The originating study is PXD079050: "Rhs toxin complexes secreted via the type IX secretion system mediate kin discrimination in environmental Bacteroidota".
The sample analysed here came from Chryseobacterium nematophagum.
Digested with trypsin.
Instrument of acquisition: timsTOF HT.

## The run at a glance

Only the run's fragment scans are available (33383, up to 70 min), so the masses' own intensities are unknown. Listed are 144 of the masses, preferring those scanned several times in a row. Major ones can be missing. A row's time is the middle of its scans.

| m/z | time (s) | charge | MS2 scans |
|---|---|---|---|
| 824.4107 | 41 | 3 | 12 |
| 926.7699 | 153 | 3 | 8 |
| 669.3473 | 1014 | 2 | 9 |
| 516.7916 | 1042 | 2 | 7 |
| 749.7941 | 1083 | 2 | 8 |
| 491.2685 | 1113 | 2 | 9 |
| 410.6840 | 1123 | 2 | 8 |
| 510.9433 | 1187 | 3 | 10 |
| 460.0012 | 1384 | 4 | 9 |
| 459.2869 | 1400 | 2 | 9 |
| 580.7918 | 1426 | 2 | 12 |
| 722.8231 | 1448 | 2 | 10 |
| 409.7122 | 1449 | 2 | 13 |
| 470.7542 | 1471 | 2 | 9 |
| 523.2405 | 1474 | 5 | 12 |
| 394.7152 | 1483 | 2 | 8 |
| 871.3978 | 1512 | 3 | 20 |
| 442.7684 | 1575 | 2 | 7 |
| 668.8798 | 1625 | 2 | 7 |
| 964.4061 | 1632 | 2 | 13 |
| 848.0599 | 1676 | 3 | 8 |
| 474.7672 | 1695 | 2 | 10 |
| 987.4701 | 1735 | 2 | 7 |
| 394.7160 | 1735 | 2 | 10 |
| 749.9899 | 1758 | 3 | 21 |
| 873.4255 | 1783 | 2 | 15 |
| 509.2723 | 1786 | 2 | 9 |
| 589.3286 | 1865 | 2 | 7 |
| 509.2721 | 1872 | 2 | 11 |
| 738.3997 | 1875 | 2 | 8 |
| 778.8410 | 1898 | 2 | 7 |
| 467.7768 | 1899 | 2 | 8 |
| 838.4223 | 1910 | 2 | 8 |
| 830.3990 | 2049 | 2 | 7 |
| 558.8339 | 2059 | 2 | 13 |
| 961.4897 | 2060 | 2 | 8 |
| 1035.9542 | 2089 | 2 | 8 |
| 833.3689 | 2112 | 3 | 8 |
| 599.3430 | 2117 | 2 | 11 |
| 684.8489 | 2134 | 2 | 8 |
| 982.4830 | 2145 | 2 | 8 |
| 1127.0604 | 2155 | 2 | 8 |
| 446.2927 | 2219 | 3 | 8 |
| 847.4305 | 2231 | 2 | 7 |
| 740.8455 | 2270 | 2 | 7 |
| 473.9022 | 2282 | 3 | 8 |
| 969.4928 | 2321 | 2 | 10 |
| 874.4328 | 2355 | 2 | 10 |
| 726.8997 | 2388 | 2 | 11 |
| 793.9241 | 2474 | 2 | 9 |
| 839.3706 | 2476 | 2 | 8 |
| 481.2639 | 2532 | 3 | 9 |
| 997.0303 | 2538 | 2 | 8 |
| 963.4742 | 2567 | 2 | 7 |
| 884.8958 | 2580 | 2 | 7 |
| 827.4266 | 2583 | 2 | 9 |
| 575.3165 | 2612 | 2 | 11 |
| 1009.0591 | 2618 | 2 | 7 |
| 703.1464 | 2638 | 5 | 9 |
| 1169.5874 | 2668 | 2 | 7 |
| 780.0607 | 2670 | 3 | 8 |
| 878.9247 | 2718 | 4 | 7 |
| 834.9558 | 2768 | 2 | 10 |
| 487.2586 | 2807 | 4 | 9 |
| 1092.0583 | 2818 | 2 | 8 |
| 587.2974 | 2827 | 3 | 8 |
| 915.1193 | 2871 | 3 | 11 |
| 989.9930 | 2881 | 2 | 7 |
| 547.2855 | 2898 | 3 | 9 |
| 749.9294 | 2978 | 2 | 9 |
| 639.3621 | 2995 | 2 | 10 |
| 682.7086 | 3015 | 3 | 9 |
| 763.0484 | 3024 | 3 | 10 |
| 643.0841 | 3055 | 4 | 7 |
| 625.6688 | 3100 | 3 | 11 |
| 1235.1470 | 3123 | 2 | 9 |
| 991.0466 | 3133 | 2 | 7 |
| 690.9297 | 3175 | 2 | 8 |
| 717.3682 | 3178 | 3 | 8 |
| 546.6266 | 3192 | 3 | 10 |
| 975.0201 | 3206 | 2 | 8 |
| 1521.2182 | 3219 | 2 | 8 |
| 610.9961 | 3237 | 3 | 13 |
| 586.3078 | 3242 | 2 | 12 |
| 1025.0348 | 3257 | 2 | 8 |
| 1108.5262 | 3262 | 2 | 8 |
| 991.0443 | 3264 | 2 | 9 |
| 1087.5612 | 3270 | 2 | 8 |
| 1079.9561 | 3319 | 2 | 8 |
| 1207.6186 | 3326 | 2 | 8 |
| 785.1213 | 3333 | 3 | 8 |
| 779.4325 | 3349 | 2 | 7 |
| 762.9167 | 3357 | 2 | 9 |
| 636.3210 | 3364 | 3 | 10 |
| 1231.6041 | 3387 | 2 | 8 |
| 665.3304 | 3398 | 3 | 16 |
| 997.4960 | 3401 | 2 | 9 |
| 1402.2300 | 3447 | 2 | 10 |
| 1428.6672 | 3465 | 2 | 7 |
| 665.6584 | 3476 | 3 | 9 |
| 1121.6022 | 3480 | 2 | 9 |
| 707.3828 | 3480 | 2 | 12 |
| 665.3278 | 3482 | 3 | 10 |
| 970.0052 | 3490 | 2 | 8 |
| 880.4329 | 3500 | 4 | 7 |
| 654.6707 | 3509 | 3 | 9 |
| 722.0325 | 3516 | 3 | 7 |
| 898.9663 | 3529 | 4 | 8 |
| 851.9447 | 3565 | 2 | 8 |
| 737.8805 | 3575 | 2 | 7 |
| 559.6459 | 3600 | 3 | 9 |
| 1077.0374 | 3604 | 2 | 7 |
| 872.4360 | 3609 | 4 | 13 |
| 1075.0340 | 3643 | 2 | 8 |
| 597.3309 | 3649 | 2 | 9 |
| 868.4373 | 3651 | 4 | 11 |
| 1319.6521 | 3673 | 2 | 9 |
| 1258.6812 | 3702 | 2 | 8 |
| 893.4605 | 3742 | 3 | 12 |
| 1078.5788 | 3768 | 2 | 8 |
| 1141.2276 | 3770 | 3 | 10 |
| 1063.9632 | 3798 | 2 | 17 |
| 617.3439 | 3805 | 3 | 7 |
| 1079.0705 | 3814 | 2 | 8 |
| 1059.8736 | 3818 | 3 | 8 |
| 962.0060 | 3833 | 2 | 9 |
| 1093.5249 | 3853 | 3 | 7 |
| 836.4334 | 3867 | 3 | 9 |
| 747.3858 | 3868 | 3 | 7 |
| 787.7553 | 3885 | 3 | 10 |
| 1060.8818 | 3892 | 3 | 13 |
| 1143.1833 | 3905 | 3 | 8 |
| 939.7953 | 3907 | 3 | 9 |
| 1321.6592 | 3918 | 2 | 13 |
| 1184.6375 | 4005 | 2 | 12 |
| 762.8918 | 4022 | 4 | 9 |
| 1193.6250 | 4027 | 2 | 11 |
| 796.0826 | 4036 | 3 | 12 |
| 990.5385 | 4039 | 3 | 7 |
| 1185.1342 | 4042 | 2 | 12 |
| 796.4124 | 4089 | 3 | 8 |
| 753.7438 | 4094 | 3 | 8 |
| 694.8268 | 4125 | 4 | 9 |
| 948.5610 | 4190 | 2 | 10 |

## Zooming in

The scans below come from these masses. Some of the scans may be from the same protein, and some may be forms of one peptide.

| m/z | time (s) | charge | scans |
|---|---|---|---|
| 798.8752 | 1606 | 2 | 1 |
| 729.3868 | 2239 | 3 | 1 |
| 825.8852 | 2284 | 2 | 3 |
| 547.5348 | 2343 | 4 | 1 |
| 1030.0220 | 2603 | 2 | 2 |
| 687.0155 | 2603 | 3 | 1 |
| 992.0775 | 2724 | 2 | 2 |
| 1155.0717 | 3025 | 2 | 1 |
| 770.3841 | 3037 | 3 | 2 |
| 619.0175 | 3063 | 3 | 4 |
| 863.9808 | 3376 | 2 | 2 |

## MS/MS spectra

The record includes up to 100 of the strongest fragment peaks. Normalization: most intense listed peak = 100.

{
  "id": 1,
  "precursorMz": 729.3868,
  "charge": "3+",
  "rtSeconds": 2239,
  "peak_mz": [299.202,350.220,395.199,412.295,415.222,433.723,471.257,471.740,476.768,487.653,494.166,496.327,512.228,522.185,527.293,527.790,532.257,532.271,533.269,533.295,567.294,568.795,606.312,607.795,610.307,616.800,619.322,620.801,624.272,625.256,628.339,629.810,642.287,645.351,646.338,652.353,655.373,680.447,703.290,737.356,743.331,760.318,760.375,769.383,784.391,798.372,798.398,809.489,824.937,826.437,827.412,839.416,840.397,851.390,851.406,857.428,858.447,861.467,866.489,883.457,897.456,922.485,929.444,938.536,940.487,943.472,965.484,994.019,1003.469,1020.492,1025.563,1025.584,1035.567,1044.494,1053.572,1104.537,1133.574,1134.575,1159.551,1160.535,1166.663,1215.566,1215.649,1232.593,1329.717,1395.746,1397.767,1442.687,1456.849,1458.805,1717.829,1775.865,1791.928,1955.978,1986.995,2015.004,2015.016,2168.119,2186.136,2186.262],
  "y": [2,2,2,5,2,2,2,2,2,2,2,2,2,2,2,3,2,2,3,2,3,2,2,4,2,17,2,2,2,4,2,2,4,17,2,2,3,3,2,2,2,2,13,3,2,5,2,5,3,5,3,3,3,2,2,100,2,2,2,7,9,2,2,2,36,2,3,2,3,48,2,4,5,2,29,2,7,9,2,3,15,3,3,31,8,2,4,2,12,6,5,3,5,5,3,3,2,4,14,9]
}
Likeliest peptide: KAVIGGEGNGGIIYPDLHYGR (confident)
Ions assigned: 299.202 (b3), 395.199 (y3), 412.295 (b4), 433.723 (b10-NH3^2+), 527.293 (b12^2+), 532.257 (y4), 567.294 (y9^2+), 645.351 (y5), 652.353 (y11^2+), 655.373 (b7), 760.375 (y6), 826.437 (b9), 839.416 (y7-H2O), 840.397 (y7-NH3), 857.428 (y7), 883.457 (b10), 922.485 (b11-H2O), 940.487 (b11), 994.019 (y19^2+), 1003.469 (y8-NH3), 1020.492 (y8), 1035.567 (b12-H2O), 1053.572 (b12), 1133.574 (y9), 1134.575 (y9 iso1), 1166.663 (b13), 1329.717 (b14), 1717.829 (y16), 1791.928 (b18), 1986.995 (y19), 2186.136 (precursor)

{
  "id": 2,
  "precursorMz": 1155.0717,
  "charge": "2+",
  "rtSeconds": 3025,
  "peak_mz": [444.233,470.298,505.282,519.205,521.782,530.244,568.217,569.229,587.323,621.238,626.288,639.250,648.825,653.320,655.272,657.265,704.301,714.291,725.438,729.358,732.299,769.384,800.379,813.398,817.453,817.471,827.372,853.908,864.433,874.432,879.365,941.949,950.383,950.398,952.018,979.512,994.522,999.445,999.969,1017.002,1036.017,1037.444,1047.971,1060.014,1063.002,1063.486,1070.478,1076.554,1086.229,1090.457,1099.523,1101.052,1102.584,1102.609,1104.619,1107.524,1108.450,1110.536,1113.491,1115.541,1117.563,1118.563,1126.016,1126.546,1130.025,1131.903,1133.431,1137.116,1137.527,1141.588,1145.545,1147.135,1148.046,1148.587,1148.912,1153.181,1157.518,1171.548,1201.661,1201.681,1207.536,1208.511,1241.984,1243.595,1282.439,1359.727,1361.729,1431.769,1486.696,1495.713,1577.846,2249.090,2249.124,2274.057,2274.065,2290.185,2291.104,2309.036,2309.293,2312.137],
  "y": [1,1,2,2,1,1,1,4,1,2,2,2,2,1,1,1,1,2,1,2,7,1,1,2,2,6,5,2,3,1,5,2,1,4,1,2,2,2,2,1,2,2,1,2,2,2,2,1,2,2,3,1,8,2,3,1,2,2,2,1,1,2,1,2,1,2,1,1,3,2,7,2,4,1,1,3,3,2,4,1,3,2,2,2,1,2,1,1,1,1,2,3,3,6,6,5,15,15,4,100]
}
Likeliest peptide: THNSEYFASAVGEVNVVNLMK (confident)
Ions assigned: 505.282 (y4), 569.229 (b5), 587.323 (y5-NH3), 704.301 (a6), 714.291 (b6-H2O), 732.299 (b6), 817.453 (y7), 879.365 (b7), 950.398 (b8), 1036.017 (y19^2+), 1037.444 (b9), 1090.457 (b10-H2O), 1102.584 (y10), 1108.450 (b10), 1201.661 (y11), 1207.536 (b11), 1359.727 (y13), 1577.846 (y15)

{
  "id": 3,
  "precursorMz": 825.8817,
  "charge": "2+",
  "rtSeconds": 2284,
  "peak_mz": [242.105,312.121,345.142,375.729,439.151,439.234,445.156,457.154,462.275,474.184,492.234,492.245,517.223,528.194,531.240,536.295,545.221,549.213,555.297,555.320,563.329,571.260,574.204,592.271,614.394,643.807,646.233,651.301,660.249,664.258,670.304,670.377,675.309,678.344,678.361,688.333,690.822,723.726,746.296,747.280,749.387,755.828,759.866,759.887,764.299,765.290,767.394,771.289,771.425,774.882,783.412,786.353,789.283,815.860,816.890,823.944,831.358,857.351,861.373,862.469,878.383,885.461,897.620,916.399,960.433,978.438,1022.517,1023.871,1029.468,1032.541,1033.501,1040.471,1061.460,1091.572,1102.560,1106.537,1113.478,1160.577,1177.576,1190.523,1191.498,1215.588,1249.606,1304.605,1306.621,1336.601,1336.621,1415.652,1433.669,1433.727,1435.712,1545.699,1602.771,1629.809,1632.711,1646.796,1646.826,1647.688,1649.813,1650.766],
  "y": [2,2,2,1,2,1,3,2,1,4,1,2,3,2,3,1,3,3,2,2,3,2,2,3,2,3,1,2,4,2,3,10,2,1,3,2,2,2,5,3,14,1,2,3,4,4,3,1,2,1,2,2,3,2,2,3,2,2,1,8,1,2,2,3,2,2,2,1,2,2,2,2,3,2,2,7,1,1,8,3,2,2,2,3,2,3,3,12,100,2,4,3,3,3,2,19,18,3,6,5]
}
Likeliest peptide: SQEEADELADTMIAK (confident)
Ions assigned: 345.142 (b3), 457.154 (b4-NH3), 462.275 (y4), 474.184 (b4), 517.223 (a5), 528.194 (b5-NH3), 545.221 (b5), 563.329 (y5), 660.249 (b6), 678.344 (y6), 749.387 (y7), 771.289 (b7-H2O), 789.283 (b7), 862.469 (y8), 1106.537 (y10), 1177.576 (y11), 1306.621 (y12), 1545.699 (y14-H2O)

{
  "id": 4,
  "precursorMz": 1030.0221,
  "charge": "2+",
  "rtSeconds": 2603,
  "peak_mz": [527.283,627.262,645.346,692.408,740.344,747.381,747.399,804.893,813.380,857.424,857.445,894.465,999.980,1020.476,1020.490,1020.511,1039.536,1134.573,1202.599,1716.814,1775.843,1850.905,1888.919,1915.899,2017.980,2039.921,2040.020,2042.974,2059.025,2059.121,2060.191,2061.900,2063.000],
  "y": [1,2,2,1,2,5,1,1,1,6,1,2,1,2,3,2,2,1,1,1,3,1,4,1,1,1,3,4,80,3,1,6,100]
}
Against scan 1, this peptide measures about 127.11 Da lighter. The peaks in common include that scan's y5, y7 and y8. Moved by the same mass: scan 1's b11 to 813.380 (b10 here), b13 to 1039.536 (b12 here), b14 to 1202.599 (b13 here).
Likeliest peptide: AVIGGEGN[Deamidated]GGIIYPDLHYGR (leaning)
Ions assigned: 527.283 (b6), 645.346 (y5), 813.380 (b10), 857.424 (y7), 1020.490 (y8), 1039.536 (b12), 1202.599 (b13), 1775.843 (y17), 1888.919 (y18), 2059.025 (precursor)

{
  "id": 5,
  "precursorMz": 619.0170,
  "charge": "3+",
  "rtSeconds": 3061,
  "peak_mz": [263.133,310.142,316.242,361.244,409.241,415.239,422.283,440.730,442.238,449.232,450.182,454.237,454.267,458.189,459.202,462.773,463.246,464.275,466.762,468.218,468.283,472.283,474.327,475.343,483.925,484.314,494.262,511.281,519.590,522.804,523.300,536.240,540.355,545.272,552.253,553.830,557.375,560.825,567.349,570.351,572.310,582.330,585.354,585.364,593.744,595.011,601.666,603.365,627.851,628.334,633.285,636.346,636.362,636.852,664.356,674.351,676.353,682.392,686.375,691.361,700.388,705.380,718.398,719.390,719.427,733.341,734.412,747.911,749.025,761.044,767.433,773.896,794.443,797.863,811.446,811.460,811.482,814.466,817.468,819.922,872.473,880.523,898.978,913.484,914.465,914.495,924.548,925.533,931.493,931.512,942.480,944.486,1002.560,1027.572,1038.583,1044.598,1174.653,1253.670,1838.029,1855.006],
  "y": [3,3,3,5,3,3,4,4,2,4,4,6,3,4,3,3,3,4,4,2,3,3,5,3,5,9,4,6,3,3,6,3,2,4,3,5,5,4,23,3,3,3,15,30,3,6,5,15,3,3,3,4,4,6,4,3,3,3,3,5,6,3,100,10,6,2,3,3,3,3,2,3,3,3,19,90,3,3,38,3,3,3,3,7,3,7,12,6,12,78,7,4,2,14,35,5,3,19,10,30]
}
Likeliest peptide: KIELTPEINVDEILTK (confident)
Ions assigned: 361.244 (y3), 409.241 (y7^2+), 454.267 (b8-NH3^2+), 458.189 (internal-NVDE), 462.773 (b8^2+), 474.327 (y4), 484.314 (b4), 511.281 (b9-NH3^2+), 522.804 (y9^2+), 560.825 (b10-NH3^2+), 567.349 (b5-H2O), 585.364 (b5), 603.365 (y5), 686.375 (y12^2+), 691.361 (b12^2+), 700.388 (y6-H2O), 718.398 (y6), 734.412 (y13-NH3^2+), 747.911 (b13^2+), 794.443 (b7-NH3), 811.460 (b7), 817.468 (y7), 913.484 (y8-H2O), 914.495 (y8-NH3), 924.548 (b8), 931.512 (y8), 1027.572 (y9-NH3), 1038.583 (b9), 1044.598 (y9), 1253.670 (y11-NH3)

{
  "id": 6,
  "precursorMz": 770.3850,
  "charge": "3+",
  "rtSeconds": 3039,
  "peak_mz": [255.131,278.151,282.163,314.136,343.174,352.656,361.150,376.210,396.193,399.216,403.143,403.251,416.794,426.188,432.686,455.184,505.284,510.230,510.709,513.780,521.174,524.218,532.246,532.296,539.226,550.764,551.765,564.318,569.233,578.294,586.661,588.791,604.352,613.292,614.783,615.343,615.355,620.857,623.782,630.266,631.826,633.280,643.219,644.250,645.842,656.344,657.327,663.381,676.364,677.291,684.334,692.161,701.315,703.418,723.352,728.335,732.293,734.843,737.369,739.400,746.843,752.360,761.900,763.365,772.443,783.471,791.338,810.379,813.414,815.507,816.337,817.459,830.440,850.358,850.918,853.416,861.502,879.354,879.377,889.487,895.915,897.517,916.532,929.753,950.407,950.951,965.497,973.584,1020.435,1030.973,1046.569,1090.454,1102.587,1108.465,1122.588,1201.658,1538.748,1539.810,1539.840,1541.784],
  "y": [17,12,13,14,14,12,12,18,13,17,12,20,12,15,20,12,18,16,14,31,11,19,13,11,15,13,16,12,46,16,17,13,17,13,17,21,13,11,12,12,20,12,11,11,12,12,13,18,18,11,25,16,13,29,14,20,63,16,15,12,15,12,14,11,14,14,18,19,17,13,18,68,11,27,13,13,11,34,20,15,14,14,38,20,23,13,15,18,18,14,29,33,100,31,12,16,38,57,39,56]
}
Same neutral mass as scan 2, in a different charge state and at about the same time. Recurring here: scan 2's b6, b7, b8, b10, y4, y7, y10 and y11.
Likeliest peptide: THNSEYFASAVGEVNVVNLMK (confident)
Ions assigned: 278.151 (y2), 505.284 (y4), 510.709 (b9-NH3^2+), 569.233 (b5), 604.352 (y5), 623.782 (b12-H2O^2+), 703.418 (y6), 732.293 (b6), 746.843 (b14^2+), 817.459 (y7), 879.354 (b7), 916.532 (y8), 950.407 (b8), 950.951 (b18-H2O^2+), 1090.454 (b10-H2O), 1102.587 (y10), 1108.465 (b10), 1201.658 (y11)

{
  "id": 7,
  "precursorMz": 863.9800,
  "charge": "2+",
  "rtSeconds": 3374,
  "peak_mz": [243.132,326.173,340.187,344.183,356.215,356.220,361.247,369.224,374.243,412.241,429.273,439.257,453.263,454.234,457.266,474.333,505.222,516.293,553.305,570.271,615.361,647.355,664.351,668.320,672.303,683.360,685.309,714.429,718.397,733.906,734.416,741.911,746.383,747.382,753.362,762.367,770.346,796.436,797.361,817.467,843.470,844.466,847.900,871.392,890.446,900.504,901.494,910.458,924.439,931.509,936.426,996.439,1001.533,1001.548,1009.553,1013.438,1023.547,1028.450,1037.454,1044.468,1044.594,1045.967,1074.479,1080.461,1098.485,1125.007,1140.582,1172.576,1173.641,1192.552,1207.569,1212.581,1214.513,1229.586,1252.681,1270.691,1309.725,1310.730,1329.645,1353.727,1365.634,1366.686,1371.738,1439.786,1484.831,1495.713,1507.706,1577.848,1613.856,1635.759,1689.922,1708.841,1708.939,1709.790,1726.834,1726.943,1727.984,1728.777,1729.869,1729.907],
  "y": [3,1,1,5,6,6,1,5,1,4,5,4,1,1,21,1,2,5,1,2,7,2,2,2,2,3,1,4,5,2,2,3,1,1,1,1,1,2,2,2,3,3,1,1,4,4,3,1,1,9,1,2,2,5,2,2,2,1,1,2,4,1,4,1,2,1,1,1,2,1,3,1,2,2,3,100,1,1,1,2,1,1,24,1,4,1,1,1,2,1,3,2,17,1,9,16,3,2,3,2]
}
Compared with scan 5, the neutral mass is about 128.08 Da lighter. The peaks in common include that scan's y3, y4, y6, y7, y8 and y9. Moved by the same mass: that scan's b4 to 356.220 (b3 here), b7 to 683.360 (b6 here).
Likeliest peptide: IELTPEINVDEILTK (confident)
Ions assigned: 243.132 (b2), 326.173 (internal-ELT-H2O), 340.187 (internal-PEI), 344.183 (internal-ELT), 356.220 (b3), 361.247 (y3), 429.273 (a4), 439.257 (b4-H2O), 457.266 (b4), 474.333 (y4), 683.360 (b6), 718.397 (y6), 733.906 (y13-H2O^2+), 796.436 (b7), 817.467 (y7), 931.509 (y8), 1009.553 (b9), 1044.594 (y9), 1173.641 (y10), 1252.681 (y11-H2O), 1270.691 (y11), 1353.727 (y12-H2O), 1366.686 (b12), 1371.738 (y12), 1484.831 (y13), 1613.856 (y14), 1726.943 (precursor)

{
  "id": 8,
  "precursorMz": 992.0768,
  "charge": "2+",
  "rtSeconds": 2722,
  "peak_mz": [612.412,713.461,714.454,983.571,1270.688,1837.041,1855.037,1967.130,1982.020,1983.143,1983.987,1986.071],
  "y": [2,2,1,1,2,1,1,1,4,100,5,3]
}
Against scan 7, this peptide measures about 256.19 Da heavier. Shared peaks include scan 7's y11. Moved by the same mass: scan 7's b3 to 612.412 (b5 here), b4 to 713.461 (b6 here).
Likeliest peptide: KKIELTPEINVDEILTK (fairly confident)
Ions assigned: 612.412 (b5), 713.461 (b6), 983.571 (precursor-NH3^2+), 1270.688 (y11), 1837.041 (b16), 1855.037 (y16), 1983.143 (precursor)

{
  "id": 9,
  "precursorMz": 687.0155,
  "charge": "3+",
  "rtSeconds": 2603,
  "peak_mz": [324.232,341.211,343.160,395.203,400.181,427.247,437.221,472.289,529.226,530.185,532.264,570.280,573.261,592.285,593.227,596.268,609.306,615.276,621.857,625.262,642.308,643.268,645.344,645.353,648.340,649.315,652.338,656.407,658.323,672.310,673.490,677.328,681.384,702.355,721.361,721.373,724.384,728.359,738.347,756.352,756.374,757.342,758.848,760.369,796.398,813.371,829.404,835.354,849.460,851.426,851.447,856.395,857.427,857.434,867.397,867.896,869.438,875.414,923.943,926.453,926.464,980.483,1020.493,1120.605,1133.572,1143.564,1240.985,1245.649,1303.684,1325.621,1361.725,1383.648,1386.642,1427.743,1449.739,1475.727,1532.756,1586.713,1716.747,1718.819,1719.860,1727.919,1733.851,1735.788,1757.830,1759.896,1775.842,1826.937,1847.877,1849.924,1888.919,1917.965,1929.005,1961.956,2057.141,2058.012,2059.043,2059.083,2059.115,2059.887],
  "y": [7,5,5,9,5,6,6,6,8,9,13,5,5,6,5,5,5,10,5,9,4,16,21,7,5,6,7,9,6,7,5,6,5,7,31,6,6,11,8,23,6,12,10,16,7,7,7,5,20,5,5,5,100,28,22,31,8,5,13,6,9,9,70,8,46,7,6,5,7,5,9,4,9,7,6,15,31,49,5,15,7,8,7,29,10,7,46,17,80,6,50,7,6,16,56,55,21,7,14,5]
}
Compared with scan 1, the neutral mass is about 127.11 Da lighter. Shared peaks include that scan's y3, y4, y5, y6, y7, y8, y9 and y11^2+. Shifted by that mass: scan 1's b10 to 756.352 (b9 here), b11 to 813.371 (b10 here), b12 to 926.453 (b11 here).
Likeliest peptide: AVIGGEGN[Deamidated]GGIIYPDLHYGR (fairly confident)
Ions assigned: 343.160 (internal-N[Deamidated]GGI), 395.203 (y3), 532.264 (y4), 645.344 (y5), 652.338 (y11^2+), 728.359 (a9), 738.347 (b9-H2O), 756.352 (b9), 760.369 (y6), 813.371 (b10), 857.427 (y7), 926.453 (b11), 1020.493 (y8), 1133.572 (y9), 1303.684 (y11), 1475.727 (y13), 1532.756 (y14), 1718.819 (y16), 1757.830 (y17-H2O), 1775.842 (y17), 1888.919 (y18)

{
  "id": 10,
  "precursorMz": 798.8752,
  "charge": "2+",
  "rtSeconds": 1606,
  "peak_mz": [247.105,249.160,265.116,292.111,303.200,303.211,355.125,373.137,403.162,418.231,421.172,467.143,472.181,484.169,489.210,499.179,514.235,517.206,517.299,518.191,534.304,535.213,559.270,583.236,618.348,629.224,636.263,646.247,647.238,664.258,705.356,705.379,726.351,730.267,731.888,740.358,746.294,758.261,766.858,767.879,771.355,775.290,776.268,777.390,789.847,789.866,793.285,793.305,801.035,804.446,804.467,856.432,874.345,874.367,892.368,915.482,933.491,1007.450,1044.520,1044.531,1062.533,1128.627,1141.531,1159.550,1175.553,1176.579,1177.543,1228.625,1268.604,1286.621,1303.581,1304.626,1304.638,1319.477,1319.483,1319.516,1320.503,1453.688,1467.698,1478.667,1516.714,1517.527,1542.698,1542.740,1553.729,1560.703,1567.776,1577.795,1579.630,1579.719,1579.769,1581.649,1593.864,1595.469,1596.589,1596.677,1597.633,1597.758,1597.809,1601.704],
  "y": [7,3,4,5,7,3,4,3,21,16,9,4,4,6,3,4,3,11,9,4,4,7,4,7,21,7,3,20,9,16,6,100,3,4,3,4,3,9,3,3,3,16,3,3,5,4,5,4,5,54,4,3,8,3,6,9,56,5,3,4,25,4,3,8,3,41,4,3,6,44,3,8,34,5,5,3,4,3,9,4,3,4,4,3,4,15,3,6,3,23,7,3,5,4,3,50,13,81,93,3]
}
Likeliest peptide: EYQNEEVSTVDGVK (confident)
Ions assigned: 265.116 (a2), 303.200 (y3), 355.125 (internal-NEE-H2O), 373.137 (internal-NEE), 403.162 (b3-H2O), 418.231 (y4), 421.172 (b3), 517.206 (b4-H2O), 517.299 (y5), 518.191 (b4-NH3), 535.213 (b4), 618.348 (y6), 636.263 (a5), 646.247 (b5-H2O), 647.238 (b5-NH3), 664.258 (b5), 705.379 (y7), 775.290 (b6-H2O), 776.268 (b6-NH3), 789.866 (precursor-H2O^2+), 793.305 (b6), 804.446 (y8), 874.367 (b7-H2O), 892.368 (b7), 915.482 (y9-H2O), 933.491 (y9), 1044.520 (y10-H2O), 1062.533 (y10), 1159.550 (y11-NH3), 1176.579 (y11), 1286.621 (y12-H2O), 1304.638 (y12), 1467.698 (y13)

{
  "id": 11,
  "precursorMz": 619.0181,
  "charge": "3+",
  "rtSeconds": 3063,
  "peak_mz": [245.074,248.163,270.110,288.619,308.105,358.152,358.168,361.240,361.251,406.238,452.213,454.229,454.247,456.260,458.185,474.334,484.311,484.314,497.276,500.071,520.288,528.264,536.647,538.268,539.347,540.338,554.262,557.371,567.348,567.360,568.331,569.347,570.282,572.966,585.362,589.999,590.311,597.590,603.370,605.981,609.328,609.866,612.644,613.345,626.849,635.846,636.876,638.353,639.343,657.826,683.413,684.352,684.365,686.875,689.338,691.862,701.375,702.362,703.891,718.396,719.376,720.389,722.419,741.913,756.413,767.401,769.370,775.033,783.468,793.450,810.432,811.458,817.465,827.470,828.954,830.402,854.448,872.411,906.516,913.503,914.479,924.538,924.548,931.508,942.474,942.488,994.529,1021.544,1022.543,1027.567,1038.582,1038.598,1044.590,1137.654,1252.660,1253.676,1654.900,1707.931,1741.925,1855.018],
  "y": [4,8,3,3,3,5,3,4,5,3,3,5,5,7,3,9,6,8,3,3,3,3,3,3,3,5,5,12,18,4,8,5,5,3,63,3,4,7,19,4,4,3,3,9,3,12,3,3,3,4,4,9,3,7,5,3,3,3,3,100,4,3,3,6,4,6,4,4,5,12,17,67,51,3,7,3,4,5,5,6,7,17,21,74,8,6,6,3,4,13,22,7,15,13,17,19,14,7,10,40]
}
The same precursor as scan 5 and at about the same time. Shared peaks include scan 5's b9, y3, y4, y5, y6, y7, y8 and y9.
Likeliest peptide: KIELTPEINVDEILTK (confident)
Ions assigned: 245.074 (internal-DE), 248.163 (y2), 361.240 (y3), 406.238 (b7^2+), 454.229 (internal-PEIN), 458.185 (internal-NVDE), 474.334 (y4), 484.311 (b4), 567.348 (b5-H2O), 568.331 (b5-NH3), 585.362 (b5), 603.370 (y5), 613.345 (precursor-NH3^3+), 626.849 (b11^2+), 635.846 (y11^2+), 701.375 (y6-NH3), 718.396 (y6), 793.450 (b7-H2O), 811.458 (b7), 817.465 (y7), 906.516 (b8-H2O), 913.503 (y8-H2O), 914.479 (y8-NH3), 924.538 (b8), 931.508 (y8), 1021.544 (b9-NH3), 1022.543 (b9-NH3 iso1), 1027.567 (y9-NH3), 1038.582 (b9), 1044.590 (y9), 1137.654 (b10), 1252.660 (b11), 1253.676 (y11-NH3)

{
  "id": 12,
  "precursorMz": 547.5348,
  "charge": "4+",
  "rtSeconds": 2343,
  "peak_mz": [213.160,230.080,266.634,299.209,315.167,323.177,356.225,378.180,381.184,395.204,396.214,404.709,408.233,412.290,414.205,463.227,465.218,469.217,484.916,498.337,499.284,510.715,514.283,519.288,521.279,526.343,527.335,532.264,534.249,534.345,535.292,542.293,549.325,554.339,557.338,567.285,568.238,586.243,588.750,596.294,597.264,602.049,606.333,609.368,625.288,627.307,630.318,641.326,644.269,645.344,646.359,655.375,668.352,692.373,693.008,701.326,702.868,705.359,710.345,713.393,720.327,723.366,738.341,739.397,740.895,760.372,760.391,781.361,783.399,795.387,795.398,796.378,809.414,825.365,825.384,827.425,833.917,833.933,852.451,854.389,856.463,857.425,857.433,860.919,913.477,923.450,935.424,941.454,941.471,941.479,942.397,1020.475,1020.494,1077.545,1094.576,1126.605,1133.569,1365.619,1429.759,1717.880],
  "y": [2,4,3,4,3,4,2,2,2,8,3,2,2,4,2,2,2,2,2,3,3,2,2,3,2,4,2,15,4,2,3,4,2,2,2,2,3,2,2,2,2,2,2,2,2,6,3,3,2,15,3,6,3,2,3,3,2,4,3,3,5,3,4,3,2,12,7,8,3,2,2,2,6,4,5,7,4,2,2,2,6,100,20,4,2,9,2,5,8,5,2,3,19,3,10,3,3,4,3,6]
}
Relative to scan 1, the neutral mass is about 0.97 Da heavier. Shared peaks include scan 1's y3, y4, y5, y6, y7, y8, y9 and y9^2+. Shifted by that mass: scan 1's b9 to 827.425, b11 to 941.471.
Likeliest peptide: KAVIGGEGN[Deamidated]GGIIYPDLHYGR (fairly confident)
Ions assigned: 213.160 (internal-VI), 266.634 (y4^2+), 299.209 (b3), 323.177 (y5^2+), 378.180 (y3-NH3), 395.204 (y3), 412.290 (b4), 463.227 (internal-PDLH), 498.337 (a6), 526.343 (b6), 532.264 (y4), 567.285 (y9^2+), 630.318 (y18^3+), 645.344 (y5), 655.375 (b7), 760.372 (y6), 809.414 (b9-H2O), 827.425 (b9), 857.425 (y7), 913.477 (a11), 923.450 (b11-H2O), 941.471 (b11), 1020.494 (y8), 1133.569 (y9)

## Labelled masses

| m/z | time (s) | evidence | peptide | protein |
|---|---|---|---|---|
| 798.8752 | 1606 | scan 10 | EYQNEEVSTVDGVK | glmM |
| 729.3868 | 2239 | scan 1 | KAVIGGEGNGGIIYPDLHYGR | glmM |
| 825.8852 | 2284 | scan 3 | SQEEADELADTMIAK | glmM |
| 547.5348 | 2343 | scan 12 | KAVIGGEGN[Deamidated]GGIIYPDLHYGR | glmM |
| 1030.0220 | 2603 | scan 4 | AVIGGEGN[Deamidated]GGIIYPDLHYGR (uncertain) | glmM, if the peptide is right |
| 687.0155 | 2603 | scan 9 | AVIGGEGN[Deamidated]GGIIYPDLHYGR | glmM |
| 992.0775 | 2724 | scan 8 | KKIELTPEINVDEILTK | glmM |
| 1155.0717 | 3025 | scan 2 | THNSEYFASAVGEVNVVNLMK | glmM |
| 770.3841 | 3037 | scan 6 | THNSEYFASAVGEVNVVNLMK | glmM |
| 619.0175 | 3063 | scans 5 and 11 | KIELTPEINVDEILTK | glmM |
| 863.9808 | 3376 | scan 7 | IELTPEINVDEILTK | glmM |

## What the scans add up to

- Scans 1, 2, 3, 5, 6, 7, 8, 9, 10, 11 and 12: 8 peptides of Phosphoglucosamine mutase (glmM, A0A3M7LF06). These scans cover residues 303-323, 326-346, 381-397, 401-414 and 441-455 of its 460 residues. Scan 4 may belong here too.